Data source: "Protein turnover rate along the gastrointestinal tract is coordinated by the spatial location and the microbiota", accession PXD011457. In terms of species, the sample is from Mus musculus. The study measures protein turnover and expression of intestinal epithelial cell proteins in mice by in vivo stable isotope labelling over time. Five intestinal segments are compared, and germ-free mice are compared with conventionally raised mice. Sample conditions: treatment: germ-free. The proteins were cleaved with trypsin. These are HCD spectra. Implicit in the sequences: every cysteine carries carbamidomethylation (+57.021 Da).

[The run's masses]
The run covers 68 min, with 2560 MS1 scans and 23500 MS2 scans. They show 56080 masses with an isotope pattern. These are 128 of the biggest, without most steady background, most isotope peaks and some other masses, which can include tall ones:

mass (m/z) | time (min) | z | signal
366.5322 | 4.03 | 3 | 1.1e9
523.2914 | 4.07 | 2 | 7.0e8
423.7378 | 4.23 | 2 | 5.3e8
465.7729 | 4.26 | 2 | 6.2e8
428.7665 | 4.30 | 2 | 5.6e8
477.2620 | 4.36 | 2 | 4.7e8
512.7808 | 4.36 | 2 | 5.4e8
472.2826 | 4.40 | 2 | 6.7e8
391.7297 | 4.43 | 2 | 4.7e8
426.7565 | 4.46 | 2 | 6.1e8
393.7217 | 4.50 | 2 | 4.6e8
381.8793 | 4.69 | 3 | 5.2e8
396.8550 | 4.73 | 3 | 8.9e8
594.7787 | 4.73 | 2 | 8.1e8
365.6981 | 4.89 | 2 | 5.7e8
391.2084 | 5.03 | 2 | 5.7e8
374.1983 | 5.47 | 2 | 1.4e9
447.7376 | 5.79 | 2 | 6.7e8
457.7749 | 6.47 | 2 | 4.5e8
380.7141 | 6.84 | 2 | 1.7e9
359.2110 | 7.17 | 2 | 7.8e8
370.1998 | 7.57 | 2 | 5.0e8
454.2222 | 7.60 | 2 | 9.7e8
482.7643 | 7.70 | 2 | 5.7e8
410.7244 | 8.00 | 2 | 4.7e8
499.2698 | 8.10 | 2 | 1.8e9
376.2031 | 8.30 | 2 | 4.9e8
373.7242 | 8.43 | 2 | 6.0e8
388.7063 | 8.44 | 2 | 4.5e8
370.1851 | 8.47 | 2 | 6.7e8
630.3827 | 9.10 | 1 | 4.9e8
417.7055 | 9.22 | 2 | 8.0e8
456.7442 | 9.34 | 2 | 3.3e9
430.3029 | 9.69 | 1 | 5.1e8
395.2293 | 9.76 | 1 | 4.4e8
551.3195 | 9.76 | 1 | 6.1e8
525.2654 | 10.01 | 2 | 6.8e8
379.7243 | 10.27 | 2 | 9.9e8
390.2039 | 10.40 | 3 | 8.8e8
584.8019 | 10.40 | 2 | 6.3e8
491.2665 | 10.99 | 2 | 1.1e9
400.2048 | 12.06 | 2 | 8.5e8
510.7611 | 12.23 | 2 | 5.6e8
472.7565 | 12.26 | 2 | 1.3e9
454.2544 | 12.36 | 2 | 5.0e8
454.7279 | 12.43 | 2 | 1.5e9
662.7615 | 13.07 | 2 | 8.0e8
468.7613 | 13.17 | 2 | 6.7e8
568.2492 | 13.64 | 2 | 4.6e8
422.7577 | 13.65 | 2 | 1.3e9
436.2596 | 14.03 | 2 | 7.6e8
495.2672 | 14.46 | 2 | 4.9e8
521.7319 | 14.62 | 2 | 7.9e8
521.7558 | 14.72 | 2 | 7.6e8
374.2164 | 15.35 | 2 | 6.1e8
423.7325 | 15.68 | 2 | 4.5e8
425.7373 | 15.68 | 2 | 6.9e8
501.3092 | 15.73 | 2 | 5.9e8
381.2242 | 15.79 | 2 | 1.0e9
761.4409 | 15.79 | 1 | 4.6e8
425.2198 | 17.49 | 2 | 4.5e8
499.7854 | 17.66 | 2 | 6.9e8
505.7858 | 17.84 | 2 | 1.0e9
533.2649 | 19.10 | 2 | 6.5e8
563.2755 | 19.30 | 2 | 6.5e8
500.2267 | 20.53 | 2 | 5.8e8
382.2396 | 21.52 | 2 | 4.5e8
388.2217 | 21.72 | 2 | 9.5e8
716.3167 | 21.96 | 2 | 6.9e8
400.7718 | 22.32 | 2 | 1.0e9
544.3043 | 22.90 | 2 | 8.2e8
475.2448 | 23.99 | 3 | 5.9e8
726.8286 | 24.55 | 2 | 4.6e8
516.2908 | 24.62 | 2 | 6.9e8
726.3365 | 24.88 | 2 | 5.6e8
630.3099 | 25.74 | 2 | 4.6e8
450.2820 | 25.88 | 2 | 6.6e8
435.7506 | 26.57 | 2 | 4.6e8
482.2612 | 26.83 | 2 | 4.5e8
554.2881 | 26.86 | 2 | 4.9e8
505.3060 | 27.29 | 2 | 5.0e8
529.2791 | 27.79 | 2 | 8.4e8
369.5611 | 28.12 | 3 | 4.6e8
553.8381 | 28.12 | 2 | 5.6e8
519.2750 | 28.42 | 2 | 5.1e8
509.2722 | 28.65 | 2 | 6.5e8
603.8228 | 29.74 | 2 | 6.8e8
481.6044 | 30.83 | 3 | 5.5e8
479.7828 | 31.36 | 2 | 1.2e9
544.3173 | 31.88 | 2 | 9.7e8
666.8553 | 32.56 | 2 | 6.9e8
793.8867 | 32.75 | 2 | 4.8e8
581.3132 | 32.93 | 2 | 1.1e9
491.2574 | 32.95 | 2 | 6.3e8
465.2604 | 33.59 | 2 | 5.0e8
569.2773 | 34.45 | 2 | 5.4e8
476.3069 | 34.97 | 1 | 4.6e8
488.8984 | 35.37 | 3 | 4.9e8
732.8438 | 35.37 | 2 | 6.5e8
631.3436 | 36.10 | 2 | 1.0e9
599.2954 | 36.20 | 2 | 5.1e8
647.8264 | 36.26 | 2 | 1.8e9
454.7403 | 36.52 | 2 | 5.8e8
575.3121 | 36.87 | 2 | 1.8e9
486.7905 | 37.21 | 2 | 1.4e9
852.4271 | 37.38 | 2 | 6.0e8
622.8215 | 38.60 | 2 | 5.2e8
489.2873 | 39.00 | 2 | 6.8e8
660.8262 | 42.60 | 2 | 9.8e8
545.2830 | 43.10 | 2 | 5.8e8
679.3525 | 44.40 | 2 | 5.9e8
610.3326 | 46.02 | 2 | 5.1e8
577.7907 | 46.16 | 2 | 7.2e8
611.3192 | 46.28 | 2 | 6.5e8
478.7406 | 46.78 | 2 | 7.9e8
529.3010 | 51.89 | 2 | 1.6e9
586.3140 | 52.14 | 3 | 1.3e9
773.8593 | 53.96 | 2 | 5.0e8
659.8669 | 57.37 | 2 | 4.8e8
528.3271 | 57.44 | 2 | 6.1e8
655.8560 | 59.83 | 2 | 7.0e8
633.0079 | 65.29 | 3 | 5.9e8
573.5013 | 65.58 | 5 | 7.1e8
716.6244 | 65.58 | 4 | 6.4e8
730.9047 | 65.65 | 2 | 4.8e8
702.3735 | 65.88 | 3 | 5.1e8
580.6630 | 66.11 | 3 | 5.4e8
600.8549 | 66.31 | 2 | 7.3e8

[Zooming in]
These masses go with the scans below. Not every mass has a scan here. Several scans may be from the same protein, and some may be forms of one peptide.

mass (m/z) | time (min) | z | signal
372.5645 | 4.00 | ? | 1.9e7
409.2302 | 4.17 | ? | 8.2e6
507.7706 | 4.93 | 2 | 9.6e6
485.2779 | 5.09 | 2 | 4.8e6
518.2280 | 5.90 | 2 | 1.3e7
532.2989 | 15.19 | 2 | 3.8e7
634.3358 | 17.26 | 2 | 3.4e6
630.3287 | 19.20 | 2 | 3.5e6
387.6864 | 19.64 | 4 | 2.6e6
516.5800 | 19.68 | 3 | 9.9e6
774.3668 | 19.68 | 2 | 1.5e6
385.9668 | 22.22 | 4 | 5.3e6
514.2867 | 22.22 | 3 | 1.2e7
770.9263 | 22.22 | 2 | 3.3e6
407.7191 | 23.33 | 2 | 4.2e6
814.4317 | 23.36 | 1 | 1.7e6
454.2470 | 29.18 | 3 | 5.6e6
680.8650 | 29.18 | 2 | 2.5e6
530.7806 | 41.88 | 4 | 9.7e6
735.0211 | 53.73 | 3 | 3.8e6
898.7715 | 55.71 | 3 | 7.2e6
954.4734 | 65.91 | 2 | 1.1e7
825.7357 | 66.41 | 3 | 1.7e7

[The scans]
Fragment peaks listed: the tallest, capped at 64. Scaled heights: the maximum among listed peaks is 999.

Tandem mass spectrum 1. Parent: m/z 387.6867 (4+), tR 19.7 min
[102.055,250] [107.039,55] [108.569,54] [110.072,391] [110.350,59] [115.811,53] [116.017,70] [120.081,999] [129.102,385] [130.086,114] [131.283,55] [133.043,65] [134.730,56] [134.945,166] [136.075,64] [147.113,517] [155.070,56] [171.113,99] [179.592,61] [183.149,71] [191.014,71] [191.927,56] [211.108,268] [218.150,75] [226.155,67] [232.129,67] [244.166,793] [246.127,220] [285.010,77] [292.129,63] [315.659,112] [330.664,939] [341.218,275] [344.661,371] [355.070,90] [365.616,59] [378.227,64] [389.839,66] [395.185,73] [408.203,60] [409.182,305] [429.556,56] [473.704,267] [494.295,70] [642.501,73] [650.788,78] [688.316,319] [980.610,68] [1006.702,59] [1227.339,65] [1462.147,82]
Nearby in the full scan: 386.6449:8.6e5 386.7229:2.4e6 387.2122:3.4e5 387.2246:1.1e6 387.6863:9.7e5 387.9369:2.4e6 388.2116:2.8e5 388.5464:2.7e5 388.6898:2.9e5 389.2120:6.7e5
Fragment matches:
102.055,immonium E
110.072,immonium H
120.081,immonium F
129.102,y1-H2O
130.086,y1-NH3
136.075,immonium Y
147.113,y1
171.113,y3^2
226.155,y2-H2O
244.166,y2
341.218,y3
344.661,b6^2
409.182,b7^2
473.704,b8^2
688.316,b6
Leading candidate: SGRSYHEEFNPPK
Assignment confidence: 0.99
From: Adenylate kinase 2, mitochondrial (Ak2, Q9WTP6)

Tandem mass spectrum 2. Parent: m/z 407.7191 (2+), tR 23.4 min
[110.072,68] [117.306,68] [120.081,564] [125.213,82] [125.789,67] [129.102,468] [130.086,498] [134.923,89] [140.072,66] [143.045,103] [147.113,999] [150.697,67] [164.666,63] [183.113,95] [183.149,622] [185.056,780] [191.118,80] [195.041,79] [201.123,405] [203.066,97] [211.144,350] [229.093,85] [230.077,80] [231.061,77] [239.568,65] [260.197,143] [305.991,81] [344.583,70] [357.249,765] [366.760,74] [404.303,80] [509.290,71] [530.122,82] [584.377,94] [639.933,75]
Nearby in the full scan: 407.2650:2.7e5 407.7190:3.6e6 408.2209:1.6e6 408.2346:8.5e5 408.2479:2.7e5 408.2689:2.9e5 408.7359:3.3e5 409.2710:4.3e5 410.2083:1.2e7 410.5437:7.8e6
Fragment matches:
129.102,y1-H2O
130.086,y1-NH3
147.113,y1
203.066,a2
231.061,b2
260.197,y2
357.249,y3
584.377,y5
Leading candidate: DDNLPIK
Assignment confidence: 0.90
From: CD2-associated protein (Cd2ap, Q9JLQ0)

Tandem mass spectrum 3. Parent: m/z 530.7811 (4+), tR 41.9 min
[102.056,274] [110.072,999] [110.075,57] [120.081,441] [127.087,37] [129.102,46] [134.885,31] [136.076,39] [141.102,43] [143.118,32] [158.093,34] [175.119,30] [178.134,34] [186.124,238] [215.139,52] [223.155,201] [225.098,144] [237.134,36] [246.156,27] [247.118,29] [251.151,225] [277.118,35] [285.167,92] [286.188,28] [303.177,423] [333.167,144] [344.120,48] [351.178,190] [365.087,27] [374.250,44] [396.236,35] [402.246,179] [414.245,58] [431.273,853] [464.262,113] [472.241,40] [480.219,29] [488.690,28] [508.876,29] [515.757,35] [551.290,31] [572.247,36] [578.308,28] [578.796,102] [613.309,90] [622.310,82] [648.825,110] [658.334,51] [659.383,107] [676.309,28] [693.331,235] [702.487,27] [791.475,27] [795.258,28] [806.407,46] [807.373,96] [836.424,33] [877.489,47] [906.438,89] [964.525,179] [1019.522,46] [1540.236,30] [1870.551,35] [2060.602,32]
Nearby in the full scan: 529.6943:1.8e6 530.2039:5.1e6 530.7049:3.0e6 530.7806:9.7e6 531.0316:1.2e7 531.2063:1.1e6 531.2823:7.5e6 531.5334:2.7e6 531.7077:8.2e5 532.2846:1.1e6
Fragment matches:
102.056,immonium E
110.072,immonium H
120.081,immonium F
129.102,y1-H2O
186.124,a2
223.155,int. HI-CO
225.098,int. HS
237.134,int. VH
251.151,int. HI
277.118,int. FE
285.167,int. GAR
286.188,y2-NH3
333.167,b3-H2O
344.120,int. NDN
351.178,b3
374.250,y3
414.245,y4-NH3
431.273,y4
464.262,b4
480.219,int. HIND
551.290,y10^2
578.308,b5
578.796,b10^2
613.309,b11-H2O^2
622.310,b11^2
648.825,b12-H2O^2
659.383,y6
676.309,b6-NH3
693.331,b6
807.373,b7
836.424,b15-H2O^2
877.489,y8
906.438,b8
964.525,y9
1019.522,b9
Leading candidate: NVHINDNVLHSAFEVGARK
Assignment confidence: 0.99
From: GDP-L-fucose synthase (Gfus, P23591)

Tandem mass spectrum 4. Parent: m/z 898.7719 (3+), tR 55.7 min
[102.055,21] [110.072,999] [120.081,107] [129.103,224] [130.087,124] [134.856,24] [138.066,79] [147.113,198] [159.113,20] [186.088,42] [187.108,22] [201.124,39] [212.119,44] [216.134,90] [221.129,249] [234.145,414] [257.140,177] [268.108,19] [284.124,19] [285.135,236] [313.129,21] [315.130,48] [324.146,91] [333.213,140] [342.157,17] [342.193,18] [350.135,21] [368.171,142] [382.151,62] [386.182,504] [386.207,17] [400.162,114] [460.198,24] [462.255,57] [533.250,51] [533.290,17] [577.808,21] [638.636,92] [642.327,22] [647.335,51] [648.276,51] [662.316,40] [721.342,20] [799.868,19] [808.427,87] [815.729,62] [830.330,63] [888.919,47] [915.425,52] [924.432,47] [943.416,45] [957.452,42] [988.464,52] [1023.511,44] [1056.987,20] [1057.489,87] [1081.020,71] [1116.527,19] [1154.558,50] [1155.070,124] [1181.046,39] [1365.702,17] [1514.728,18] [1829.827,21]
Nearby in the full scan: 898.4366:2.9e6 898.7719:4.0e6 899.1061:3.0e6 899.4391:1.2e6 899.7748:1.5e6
Fragment matches:
102.055,immonium E
110.072,immonium H
120.081,immonium F
129.103,y1-H2O
130.087,y1-NH3
147.113,y1
159.113,int. SV-CO
186.088,int. NA
187.108,int. SV
201.124,int. SL
216.134,y2-H2O
221.129,a2
234.145,y2
257.140,int. FH-CO
285.135,int. FH
315.130,int. NAE
333.213,y3
350.135,int. FDS
368.171,b3-H2O
386.182,b3
400.162,int. HFD
462.255,y4
533.250,b4
533.290,y5
647.335,y6
648.276,b5
808.427,y14^2
815.729,y21^3
915.425,b15-NH3^2
1023.511,y18^2
1081.020,b18^2
1116.527,b19^2
1154.558,y20^2
1181.046,b20^2
1365.702,y12
1829.827,b15-NH3
Leading candidate: TFHFDSVEDIHSRFQSLNAEVSK with an M+1 precursor
Assignment confidence: 0.99
From: Leukocyte elastase inhibitor A (Serpinb1a, Q9D154)

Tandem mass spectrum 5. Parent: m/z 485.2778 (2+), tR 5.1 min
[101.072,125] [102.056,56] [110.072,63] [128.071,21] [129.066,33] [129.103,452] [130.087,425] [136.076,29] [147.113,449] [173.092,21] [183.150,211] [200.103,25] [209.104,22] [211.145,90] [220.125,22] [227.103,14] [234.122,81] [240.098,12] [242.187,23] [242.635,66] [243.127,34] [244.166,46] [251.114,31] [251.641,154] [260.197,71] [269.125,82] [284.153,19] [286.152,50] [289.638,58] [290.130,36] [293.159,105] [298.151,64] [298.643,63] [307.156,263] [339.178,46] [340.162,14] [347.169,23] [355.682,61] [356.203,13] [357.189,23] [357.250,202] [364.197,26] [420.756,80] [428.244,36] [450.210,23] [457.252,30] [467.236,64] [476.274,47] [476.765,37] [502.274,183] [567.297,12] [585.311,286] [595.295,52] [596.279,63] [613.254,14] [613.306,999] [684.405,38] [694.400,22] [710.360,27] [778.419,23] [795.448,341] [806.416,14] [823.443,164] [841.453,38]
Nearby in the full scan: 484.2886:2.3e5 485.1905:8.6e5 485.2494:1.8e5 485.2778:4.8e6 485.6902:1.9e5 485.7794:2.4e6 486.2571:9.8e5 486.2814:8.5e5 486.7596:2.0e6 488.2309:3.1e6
Fragment matches:
101.072,immonium Q
102.056,a1
129.103,y1-H2O
130.087,y1-NH3
147.113,y1
183.150,int. PL-CO
200.103,int. AQ
211.145,int. PL
234.122,b4-H2O^2
242.187,y2-H2O
243.127,b4^2
260.197,y2
269.125,b2-NH3
286.152,b2
298.151,b5-H2O^2
298.643,b5-NH3^2
307.156,b5^2
339.178,b3-H2O
340.162,b3-NH3
347.169,b6-NH3^2
355.682,b6^2
356.203,int. RAQ
357.189,b3
357.250,y3
420.756,y7^2
467.236,b4-H2O
476.274,precursor-H2O^2
476.765,precursor-NH3^2
585.311,a5
595.295,b5-H2O
596.279,b5-NH3
613.306,b5
684.405,y6
710.360,b6
795.448,a7
806.416,b7-NH3
823.443,b7
Leading candidate: ERAQQPLK
Assignment confidence: 0.99
From: Chromogranin-A (Chga, P26339)

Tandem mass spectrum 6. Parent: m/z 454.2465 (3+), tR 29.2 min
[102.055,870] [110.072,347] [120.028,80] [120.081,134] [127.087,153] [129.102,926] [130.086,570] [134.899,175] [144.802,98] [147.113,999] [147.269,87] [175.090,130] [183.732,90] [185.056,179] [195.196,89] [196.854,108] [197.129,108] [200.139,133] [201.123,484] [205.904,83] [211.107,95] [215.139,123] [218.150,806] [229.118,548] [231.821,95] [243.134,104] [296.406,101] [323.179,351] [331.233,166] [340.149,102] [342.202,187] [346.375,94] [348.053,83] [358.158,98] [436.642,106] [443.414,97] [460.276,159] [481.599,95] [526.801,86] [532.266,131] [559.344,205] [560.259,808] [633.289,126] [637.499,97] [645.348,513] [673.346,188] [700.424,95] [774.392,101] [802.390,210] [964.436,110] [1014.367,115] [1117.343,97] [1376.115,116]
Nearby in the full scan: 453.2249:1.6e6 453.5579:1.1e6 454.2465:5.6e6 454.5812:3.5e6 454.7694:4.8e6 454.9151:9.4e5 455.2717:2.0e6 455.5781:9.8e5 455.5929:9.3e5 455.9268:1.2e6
Fragment matches:
102.055,immonium E
129.102,y1-H2O
130.086,y1-NH3
147.113,y1
175.090,a2
200.139,y2-H2O
201.123,y2-NH3
211.107,int. EV-H2O
215.139,int. LE-CO
218.150,y2
229.118,int. EV
243.134,int. LE
331.233,y3
340.149,int. EVE-H2O
342.202,int. LEV
358.158,int. EVE
460.276,y4
532.266,a5
559.344,y5
560.259,b5
645.348,y11^2
673.346,b6
774.392,a7
802.390,b7
Leading candidate: AMRSNLEVEIAK
Assignment confidence: 0.99
From: CD2-associated protein (Cd2ap, Q9JLQ0)

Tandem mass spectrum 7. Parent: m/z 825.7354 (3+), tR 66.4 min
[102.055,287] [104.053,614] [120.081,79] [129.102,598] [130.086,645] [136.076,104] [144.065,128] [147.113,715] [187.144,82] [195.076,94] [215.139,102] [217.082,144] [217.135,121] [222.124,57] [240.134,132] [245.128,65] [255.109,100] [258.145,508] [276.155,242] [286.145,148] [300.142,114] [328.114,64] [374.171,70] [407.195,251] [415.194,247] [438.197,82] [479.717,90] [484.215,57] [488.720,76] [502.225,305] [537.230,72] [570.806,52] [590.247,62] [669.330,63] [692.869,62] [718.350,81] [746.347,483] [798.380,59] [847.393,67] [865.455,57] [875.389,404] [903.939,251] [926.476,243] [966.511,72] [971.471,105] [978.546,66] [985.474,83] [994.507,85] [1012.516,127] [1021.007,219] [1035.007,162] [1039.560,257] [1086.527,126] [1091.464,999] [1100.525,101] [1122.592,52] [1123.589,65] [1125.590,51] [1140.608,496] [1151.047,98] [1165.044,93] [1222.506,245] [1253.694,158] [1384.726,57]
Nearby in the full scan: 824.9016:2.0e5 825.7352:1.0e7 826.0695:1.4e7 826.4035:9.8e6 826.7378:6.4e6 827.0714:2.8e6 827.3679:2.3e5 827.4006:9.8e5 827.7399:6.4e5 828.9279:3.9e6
Fragment matches:
102.055,immonium E
104.053,immonium M
120.081,immonium F
129.102,y1-H2O
130.086,y1-NH3
136.076,immonium Y
144.065,b1
147.113,y1
187.144,int. LT-CO
215.139,int. LT
217.082,int. TD
217.135,int. PF-CO
245.128,int. PF
258.145,y2-H2O
276.155,y2
300.142,b5^2
374.171,int. PFE
407.195,y3
415.194,b3
438.197,b7^2
479.717,b8-H2O^2
484.215,b4-H2O
488.720,b8^2
502.225,b4
537.230,b9-H2O^2
570.806,y9^2
590.247,int. PFETD
669.330,y5
692.869,y11^2
718.350,a6
746.347,b6
847.393,a7
875.389,b7
903.939,b15^2
926.476,y7
985.474,b16^2
1035.007,b17^2
1039.560,y8
1091.464,b9
1100.525,b18^2
1122.592,y9-H2O
1123.589,y9-NH3
1140.608,y9
1165.044,b19^2
1222.506,b10
1253.694,y10
1384.726,y11
Leading candidate: (ac)-TDRSPFETDMLTLTRYVMEK
Assignment confidence: 0.99
From: Fructose-1,6-bisphosphatase isozyme 2 (Fbp2, P70695)

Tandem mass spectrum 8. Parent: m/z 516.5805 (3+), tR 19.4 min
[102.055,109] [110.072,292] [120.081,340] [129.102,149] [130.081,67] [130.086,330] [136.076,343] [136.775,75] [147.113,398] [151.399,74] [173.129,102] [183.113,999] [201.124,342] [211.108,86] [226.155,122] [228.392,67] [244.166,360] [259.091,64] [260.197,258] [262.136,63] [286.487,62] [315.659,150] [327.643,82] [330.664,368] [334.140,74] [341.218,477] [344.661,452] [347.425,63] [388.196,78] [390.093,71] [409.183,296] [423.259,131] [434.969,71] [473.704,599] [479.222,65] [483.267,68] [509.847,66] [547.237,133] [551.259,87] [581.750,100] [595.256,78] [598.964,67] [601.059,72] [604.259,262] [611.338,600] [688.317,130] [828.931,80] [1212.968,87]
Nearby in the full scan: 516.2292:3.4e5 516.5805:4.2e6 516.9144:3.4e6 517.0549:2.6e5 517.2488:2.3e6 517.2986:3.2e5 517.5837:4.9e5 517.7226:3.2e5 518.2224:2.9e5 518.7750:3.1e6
The same neutral mass as scan 1, in a different charge state and at about the same time. Recurring here: that scan's b6, b6^2, b7^2, b8^2, y1, y2 and y3.
Fragment matches:
102.055,immonium E
110.072,immonium H
120.081,immonium F
129.102,y1-H2O
130.086,y1-NH3
136.076,immonium Y
147.113,y1
226.155,y2-H2O
244.166,y2
259.091,int. EE
341.218,y3
344.661,b6^2
388.196,b4
409.183,b7^2
473.704,b8^2
547.237,b9^2
551.259,b5
595.256,b10-H2O^2
604.259,b10^2
688.317,b6
Leading candidate: SGRSYHEEFNPPK
Assignment confidence: 0.99
From: Adenylate kinase 2, mitochondrial (Ak2, Q9WTP6)

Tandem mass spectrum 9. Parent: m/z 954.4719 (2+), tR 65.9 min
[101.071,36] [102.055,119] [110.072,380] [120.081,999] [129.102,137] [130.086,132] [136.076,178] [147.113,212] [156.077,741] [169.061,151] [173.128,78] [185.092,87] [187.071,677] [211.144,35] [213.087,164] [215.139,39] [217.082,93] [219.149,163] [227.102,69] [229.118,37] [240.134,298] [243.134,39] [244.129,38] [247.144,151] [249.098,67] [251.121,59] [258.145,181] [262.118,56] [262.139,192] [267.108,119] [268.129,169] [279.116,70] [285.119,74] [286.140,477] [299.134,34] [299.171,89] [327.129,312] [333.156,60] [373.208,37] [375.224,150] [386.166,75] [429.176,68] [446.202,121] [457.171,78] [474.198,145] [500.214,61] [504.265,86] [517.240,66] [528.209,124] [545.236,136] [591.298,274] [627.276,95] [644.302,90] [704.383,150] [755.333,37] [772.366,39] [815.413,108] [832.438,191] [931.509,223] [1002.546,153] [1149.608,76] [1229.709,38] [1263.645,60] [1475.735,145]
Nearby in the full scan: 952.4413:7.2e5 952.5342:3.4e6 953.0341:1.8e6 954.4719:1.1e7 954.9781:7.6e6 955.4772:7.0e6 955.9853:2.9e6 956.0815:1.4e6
Fragment matches:
101.071,immonium Q
102.055,a1
120.081,immonium F
129.102,y1-H2O
130.086,y1-NH3
147.113,y1
169.061,b2-H2O
185.092,int. PD-CO
187.071,b2
213.087,int. PD
215.139,int. EL-CO
217.082,int. SE
219.149,int. VF-CO
229.118,int. LD
243.134,int. EL
244.129,y2-H2O
247.144,int. VF
258.145,a3
262.118,int. NF
262.139,y2
268.129,b3-H2O
286.140,b3
299.171,int. AVQ
327.129,int. PDN
333.156,int. NFA
375.224,y3
474.198,int. FPDN
504.265,y4
545.236,int. PDNFA
591.298,y5
627.276,b6-H2O
644.302,int. PDNFAV
704.383,y6
815.413,y7-NH3
832.438,y7
931.509,y8
1002.546,y9
1149.608,y10
1475.735,y13
Leading candidate: EGVFPDNFAVQISELDK
Assignment confidence: 0.99
From: CD2-associated protein (Cd2ap, Q9JLQ0)

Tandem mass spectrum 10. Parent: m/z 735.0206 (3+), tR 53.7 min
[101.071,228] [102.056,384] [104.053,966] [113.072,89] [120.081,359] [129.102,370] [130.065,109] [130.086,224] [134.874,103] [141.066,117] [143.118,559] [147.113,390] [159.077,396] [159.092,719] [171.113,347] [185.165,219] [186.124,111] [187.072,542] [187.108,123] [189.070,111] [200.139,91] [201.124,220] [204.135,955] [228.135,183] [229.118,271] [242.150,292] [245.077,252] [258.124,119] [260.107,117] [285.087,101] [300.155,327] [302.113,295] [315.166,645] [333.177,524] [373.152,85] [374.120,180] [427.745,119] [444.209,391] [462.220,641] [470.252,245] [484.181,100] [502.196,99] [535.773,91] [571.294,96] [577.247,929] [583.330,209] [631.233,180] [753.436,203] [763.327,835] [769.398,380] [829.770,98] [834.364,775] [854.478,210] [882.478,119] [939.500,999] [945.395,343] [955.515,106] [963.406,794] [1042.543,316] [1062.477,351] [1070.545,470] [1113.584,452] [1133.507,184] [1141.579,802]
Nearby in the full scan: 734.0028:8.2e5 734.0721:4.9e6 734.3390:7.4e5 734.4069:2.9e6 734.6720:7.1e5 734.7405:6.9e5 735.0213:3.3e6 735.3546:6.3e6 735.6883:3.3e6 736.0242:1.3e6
Fragment matches:
101.071,immonium Q
102.056,immonium E
104.053,immonium M
129.102,y1-H2O
130.086,y1-NH3
143.118,int. LG-CO
147.113,y1
159.077,a2
159.092,immonium W
171.113,int. LG
186.124,y2-H2O
187.072,b2
187.108,y2-NH3
189.070,int. GM
200.139,int. NL-CO
201.124,int. VE-CO
204.135,y2
228.135,int. NL
229.118,int. VE
242.150,int. IQ
245.077,int. DE
258.124,int. AW
260.107,int. GMA
300.155,b3
302.113,int. WD
315.166,y3-H2O
333.177,y3
373.152,int. AWD
374.120,int. DEE
444.209,y4-H2O
462.220,y4
470.252,b9^2
502.196,int. EAWD
535.773,b10^2
571.294,b11^2
577.247,y5
763.327,y6
769.398,b7
834.364,y7
882.478,b8
939.500,b9
945.395,y8-H2O
963.406,y8
1042.543,a10
1062.477,y9
1070.545,b10
1113.584,a11
1133.507,y10
1141.579,b11
Leading candidate: GEIQARNLGMAVEAWDEEGK
Assignment confidence: 0.99
From: Acetoacetyl-CoA synthetase (Aacs, Q9D2R0)

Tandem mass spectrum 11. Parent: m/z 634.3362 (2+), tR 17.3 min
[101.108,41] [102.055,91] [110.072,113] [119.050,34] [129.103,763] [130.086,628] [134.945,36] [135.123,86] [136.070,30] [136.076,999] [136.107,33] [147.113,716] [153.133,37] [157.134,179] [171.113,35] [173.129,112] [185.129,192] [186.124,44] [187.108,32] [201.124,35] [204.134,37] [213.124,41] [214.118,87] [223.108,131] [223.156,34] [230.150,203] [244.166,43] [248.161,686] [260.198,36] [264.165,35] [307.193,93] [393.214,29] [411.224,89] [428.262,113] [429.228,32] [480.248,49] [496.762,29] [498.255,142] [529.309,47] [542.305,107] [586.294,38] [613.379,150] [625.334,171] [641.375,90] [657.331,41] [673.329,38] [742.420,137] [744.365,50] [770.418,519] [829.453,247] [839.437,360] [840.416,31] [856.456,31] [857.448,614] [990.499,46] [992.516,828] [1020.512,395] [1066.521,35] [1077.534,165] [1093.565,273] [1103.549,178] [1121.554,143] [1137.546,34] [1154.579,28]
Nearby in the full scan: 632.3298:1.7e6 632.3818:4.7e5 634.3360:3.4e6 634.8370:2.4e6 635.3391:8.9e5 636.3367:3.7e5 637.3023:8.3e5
Fragment matches:
101.108,immonium K
102.055,immonium E
129.103,y1-H2O
130.086,y1-NH3
136.076,immonium Y
147.113,y1
157.134,a2
185.129,b2
186.124,int. NV-CO
214.118,int. NV
230.150,y2-H2O
244.166,a3
248.161,y2
393.214,y3-H2O
411.224,y3
428.262,b4
429.228,b8^2
480.248,y4-H2O
498.255,y4
542.305,b5
613.379,a6
625.334,precursor-H2O^2
641.375,b6
742.420,a7
770.418,b7
829.453,a8
839.437,b8-H2O
840.416,y7
857.448,b8
992.516,a9
1020.512,b9
1066.521,y9-NH3
1093.565,a10
1103.549,b10-H2O
1121.554,b10
1137.546,y10-NH3
1154.579,y10
Leading candidate: LASRNVESYTK
Assignment confidence: 0.99
From: Dolichyl-diphosphooligosaccharide--protein glycosyltransferase subunit 1 (Rpn1, Q91YQ5)

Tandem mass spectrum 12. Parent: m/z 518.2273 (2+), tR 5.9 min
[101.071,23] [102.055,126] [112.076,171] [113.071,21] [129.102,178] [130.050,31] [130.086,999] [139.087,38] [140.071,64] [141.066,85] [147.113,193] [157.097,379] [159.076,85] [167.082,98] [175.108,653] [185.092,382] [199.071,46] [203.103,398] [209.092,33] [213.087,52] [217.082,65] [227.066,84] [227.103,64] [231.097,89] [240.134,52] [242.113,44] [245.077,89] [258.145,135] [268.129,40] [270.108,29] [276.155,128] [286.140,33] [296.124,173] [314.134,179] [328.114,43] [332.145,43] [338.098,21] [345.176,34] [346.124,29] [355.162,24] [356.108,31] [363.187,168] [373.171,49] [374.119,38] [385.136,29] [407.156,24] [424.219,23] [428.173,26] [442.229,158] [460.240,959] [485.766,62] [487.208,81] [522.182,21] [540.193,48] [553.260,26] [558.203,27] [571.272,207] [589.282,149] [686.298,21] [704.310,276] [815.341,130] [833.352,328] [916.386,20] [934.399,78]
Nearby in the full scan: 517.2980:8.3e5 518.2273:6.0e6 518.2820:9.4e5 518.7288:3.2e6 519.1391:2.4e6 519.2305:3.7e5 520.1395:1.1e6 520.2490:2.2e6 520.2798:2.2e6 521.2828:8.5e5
Fragment matches:
102.055,immonium E
129.102,y1-H2O
130.086,y1-NH3
147.113,y1
175.108,a2
185.092,b2-H2O
199.071,int. SE-H2O
203.103,b2
209.092,int. EP-H2O
213.087,int. TE-H2O
217.082,int. SE
227.066,int. ED-H2O
227.103,int. EP
231.097,int. TE
245.077,int. ED
258.145,y2-H2O
276.155,y2
286.140,y5-H2O^2
314.134,b3-H2O
328.114,int. TED-H2O
332.145,b3
345.176,y3-H2O
346.124,int. TED
356.108,int. EDE-H2O
363.187,y3
374.119,int. EDE
442.229,y4-H2O
460.240,y4
558.203,b5-H2O
571.272,y5-H2O
589.282,y5
686.298,y6-H2O
704.310,y6
815.341,y7-H2O
833.352,y7
916.386,y8-H2O
934.399,y8
Leading candidate: TTEDEPSEK
Assignment confidence: 0.99
From: Fructose-1,6-bisphosphatase isozyme 2 (Fbp2, P70695)

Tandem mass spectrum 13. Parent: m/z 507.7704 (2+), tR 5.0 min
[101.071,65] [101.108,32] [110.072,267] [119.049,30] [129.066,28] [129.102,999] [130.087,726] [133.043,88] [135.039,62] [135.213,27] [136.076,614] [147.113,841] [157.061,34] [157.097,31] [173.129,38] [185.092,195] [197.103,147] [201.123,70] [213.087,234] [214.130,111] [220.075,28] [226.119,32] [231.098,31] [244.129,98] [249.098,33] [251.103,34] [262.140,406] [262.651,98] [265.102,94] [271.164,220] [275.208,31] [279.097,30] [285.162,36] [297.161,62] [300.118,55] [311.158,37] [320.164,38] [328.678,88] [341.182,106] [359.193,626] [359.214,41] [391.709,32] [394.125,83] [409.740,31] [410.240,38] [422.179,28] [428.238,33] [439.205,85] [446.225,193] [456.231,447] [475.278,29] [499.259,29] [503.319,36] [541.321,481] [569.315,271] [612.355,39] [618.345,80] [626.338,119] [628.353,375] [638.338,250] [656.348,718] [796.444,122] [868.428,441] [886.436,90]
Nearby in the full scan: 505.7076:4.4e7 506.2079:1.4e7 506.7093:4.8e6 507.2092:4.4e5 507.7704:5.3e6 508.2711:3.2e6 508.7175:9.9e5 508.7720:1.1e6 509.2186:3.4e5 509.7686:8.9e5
Fragment matches:
101.071,immonium Q
101.108,immonium K
129.102,y1-H2O
130.087,y1-NH3
147.113,y1
157.097,int. SP-CO
173.129,int. IS-CO
185.092,int. SP
197.103,b2-NH3
201.123,int. IS
213.087,int. PD
214.130,b2
244.129,y2-H2O
262.140,y2
285.162,b5^2
300.118,int. SPD
320.164,b6-NH3^2
328.678,b6^2
341.182,y3-H2O
359.193,y3
428.238,a4
439.205,b4-NH3
446.225,y4
456.231,b4
499.259,precursor-NH3^2
541.321,a5
569.315,b5
628.353,a6
638.338,b6-H2O
656.348,b6
868.428,b8
Leading candidate: GRQNISPDK
Assignment confidence: 0.99
From: Cytoplasmic dynein 1 heavy chain 1 (Dync1h1, Q9JHU4)

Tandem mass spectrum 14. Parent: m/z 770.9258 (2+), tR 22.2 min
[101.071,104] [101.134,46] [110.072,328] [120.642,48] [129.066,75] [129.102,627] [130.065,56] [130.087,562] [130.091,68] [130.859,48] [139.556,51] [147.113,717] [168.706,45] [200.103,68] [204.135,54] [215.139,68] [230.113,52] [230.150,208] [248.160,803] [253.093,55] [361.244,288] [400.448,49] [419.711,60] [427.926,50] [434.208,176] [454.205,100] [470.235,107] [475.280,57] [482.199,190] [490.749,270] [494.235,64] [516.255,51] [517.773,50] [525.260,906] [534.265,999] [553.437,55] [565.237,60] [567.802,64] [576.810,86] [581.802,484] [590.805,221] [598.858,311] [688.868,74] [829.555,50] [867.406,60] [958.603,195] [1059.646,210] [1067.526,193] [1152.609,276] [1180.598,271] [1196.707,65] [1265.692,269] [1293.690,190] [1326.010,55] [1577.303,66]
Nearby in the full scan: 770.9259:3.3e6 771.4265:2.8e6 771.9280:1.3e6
Fragment matches:
101.071,a2
110.072,immonium H
129.066,b2
129.102,y1-H2O
130.087,y1-NH3
147.113,y1
215.139,int. IT
230.113,b3
230.150,y2-H2O
248.160,y2
253.093,int. DH
361.244,y3
434.208,b8^2
454.205,a5
482.199,b5
490.749,b9^2
525.260,b10-H2O^2
534.265,b10^2
565.237,b6-H2O
581.802,b11-H2O^2
590.805,b11^2
598.858,y10^2
688.868,b13-H2O^2
867.406,b8
958.603,y8
1059.646,y9
1067.526,b10
1152.609,a11
1180.598,b11
1196.707,y10
1265.692,a12
1293.690,b12
Leading candidate: GATDHTQRLSIITK
Assignment confidence: 0.99
From: Cytoplasmic dynein 1 heavy chain 1 (Dync1h1, Q9JHU4)

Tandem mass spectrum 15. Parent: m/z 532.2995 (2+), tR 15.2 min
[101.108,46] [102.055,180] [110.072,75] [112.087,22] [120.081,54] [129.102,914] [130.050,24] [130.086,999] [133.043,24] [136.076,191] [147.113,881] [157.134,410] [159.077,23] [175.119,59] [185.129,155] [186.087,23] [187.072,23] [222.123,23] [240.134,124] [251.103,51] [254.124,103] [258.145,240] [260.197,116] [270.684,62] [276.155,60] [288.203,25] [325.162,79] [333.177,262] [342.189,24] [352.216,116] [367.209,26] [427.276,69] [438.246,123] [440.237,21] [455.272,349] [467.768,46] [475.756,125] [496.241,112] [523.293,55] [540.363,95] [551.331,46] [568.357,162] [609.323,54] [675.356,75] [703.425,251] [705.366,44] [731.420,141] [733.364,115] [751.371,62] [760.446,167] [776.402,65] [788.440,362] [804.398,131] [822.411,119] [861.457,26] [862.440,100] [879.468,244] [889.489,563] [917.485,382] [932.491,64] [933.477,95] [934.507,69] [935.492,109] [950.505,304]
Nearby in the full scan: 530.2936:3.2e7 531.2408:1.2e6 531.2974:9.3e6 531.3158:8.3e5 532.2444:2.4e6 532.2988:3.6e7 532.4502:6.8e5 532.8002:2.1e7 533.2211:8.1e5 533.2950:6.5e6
Fragment matches:
101.108,immonium K
102.055,immonium E
112.087,immonium R-NH3
129.102,y1-H2O
130.086,y1-NH3
136.076,immonium Y
147.113,y1
157.134,a2
159.077,int. GE-CO
185.129,b2
186.087,int. AN
187.072,int. GE
258.145,y2-H2O
276.155,y2
333.177,y3
342.189,int. ANR
427.276,a4
438.246,b4-NH3
440.237,y7^2
455.272,b4
475.756,y8^2
496.241,y4
523.293,precursor-H2O^2
540.363,a5
551.331,b5-NH3
568.357,b5
609.323,y5
703.425,a6
731.420,b6
760.446,a7
788.440,b7
861.457,y7-H2O
862.440,y7-NH3
879.468,y7
889.489,a8
917.485,b8
932.491,y8-H2O
933.477,y8-NH3
950.505,y8
Leading candidate: LANRLYGEK
Assignment confidence: 0.99
From: Leukocyte elastase inhibitor A (Serpinb1a, Q9D154) (or a close relative)

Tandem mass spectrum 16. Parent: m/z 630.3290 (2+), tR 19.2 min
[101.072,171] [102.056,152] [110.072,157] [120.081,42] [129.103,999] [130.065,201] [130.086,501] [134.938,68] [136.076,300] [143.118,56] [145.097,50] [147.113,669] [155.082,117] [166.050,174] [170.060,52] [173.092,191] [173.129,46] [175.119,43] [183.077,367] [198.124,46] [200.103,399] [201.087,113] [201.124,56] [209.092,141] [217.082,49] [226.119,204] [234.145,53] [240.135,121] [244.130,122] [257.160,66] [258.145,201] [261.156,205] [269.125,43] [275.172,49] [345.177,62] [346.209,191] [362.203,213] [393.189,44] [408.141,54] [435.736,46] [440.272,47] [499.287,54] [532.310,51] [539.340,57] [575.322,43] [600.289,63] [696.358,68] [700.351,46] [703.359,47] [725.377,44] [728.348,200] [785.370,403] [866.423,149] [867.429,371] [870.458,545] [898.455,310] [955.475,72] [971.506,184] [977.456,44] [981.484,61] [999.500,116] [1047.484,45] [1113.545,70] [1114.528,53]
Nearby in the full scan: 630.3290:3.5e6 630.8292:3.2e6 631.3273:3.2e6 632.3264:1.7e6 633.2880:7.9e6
Fragment matches:
101.072,immonium Q
102.056,a1
129.103,y1-H2O
130.086,y1-NH3
147.113,y1
244.130,y2-NH3
258.145,y5-NH3^2
261.156,y2
269.125,b2-NH3
345.177,y3-NH3
362.203,y3
393.189,b6^2
532.310,y5
600.289,b4
700.351,a5
728.348,b5
785.370,b6
870.458,a7
898.455,b7
971.506,a8
981.484,b8-H2O
999.500,b8
1113.545,b9
Leading candidate: ERQWQGITNK
Assignment confidence: 0.99
From: Rho guanine nucleotide exchange factor 16 (Arhgef16, Q3U5C8)

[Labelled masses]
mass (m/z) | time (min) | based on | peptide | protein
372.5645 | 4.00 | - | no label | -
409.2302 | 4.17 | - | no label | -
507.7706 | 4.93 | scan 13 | GRQNISPDK | Dync1h1
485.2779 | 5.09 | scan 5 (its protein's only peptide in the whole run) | ERAQQPLK | Chga (rests on one peptide)
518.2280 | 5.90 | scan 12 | TTEDEPSEK | Fbp2
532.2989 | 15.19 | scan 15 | LANRLYGEK | Serpinb1a (or a close relative)
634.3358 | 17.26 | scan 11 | LASRNVESYTK | Rpn1
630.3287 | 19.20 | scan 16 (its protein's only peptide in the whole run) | ERQWQGITNK | Arhgef16 (rests on one peptide)
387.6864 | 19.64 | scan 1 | SGRSYHEEFNPPK | Ak2
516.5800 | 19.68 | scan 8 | SGRSYHEEFNPPK | Ak2
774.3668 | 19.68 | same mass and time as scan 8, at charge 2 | SGRSYHEEFNPPK | Ak2
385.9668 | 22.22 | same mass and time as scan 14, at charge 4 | GATDHTQRLSIITK | Dync1h1
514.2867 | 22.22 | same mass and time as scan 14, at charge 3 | GATDHTQRLSIITK | Dync1h1
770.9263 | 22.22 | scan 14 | GATDHTQRLSIITK | Dync1h1
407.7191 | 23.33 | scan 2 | DDNLPIK | Cd2ap
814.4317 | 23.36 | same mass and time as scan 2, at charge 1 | DDNLPIK | Cd2ap
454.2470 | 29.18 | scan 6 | AMRSNLEVEIAK | Cd2ap
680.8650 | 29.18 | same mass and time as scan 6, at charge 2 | AMRSNLEVEIAK | Cd2ap
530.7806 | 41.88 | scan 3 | NVHINDNVLHSAFEVGARK | Gfus
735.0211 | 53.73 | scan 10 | GEIQARNLGMAVEAWDEEGK | Aacs
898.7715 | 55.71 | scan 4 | TFHFDSVEDIHSRFQSLNAEVSK with an M+1 precursor | Serpinb1a
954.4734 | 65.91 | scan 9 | EGVFPDNFAVQISELDK | Cd2ap
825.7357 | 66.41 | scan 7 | (ac)-TDRSPFETDMLTLTRYVMEK | Fbp2

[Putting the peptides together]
- Scans 2, 6 and 9: 3 peptides of CD2-associated protein (Cd2ap, Q9JLQ0). These scans cover residues 65-71, 317-333 and 618-629 of its 637 residues.
- Scans 4 and 15: 2 peptides of Leukocyte elastase inhibitor A (Serpinb1a, Q9D154). These scans cover residues 57-79 and 88-96 of its 379 residues. 1 of the peptides could also come from a close relative.
- Scans 7 and 12: 2 peptides of Fructose-1,6-bisphosphatase isozyme 2 (Fbp2, P70695). These scans cover residues 2-21 and 143-151 of its 339 residues.
- Scans 13 and 14: 2 peptides of Cytoplasmic dynein 1 heavy chain 1 (Dync1h1, Q9JHU4). These scans cover residues 3846-3859 and 4227-4235 of its 4644 residues.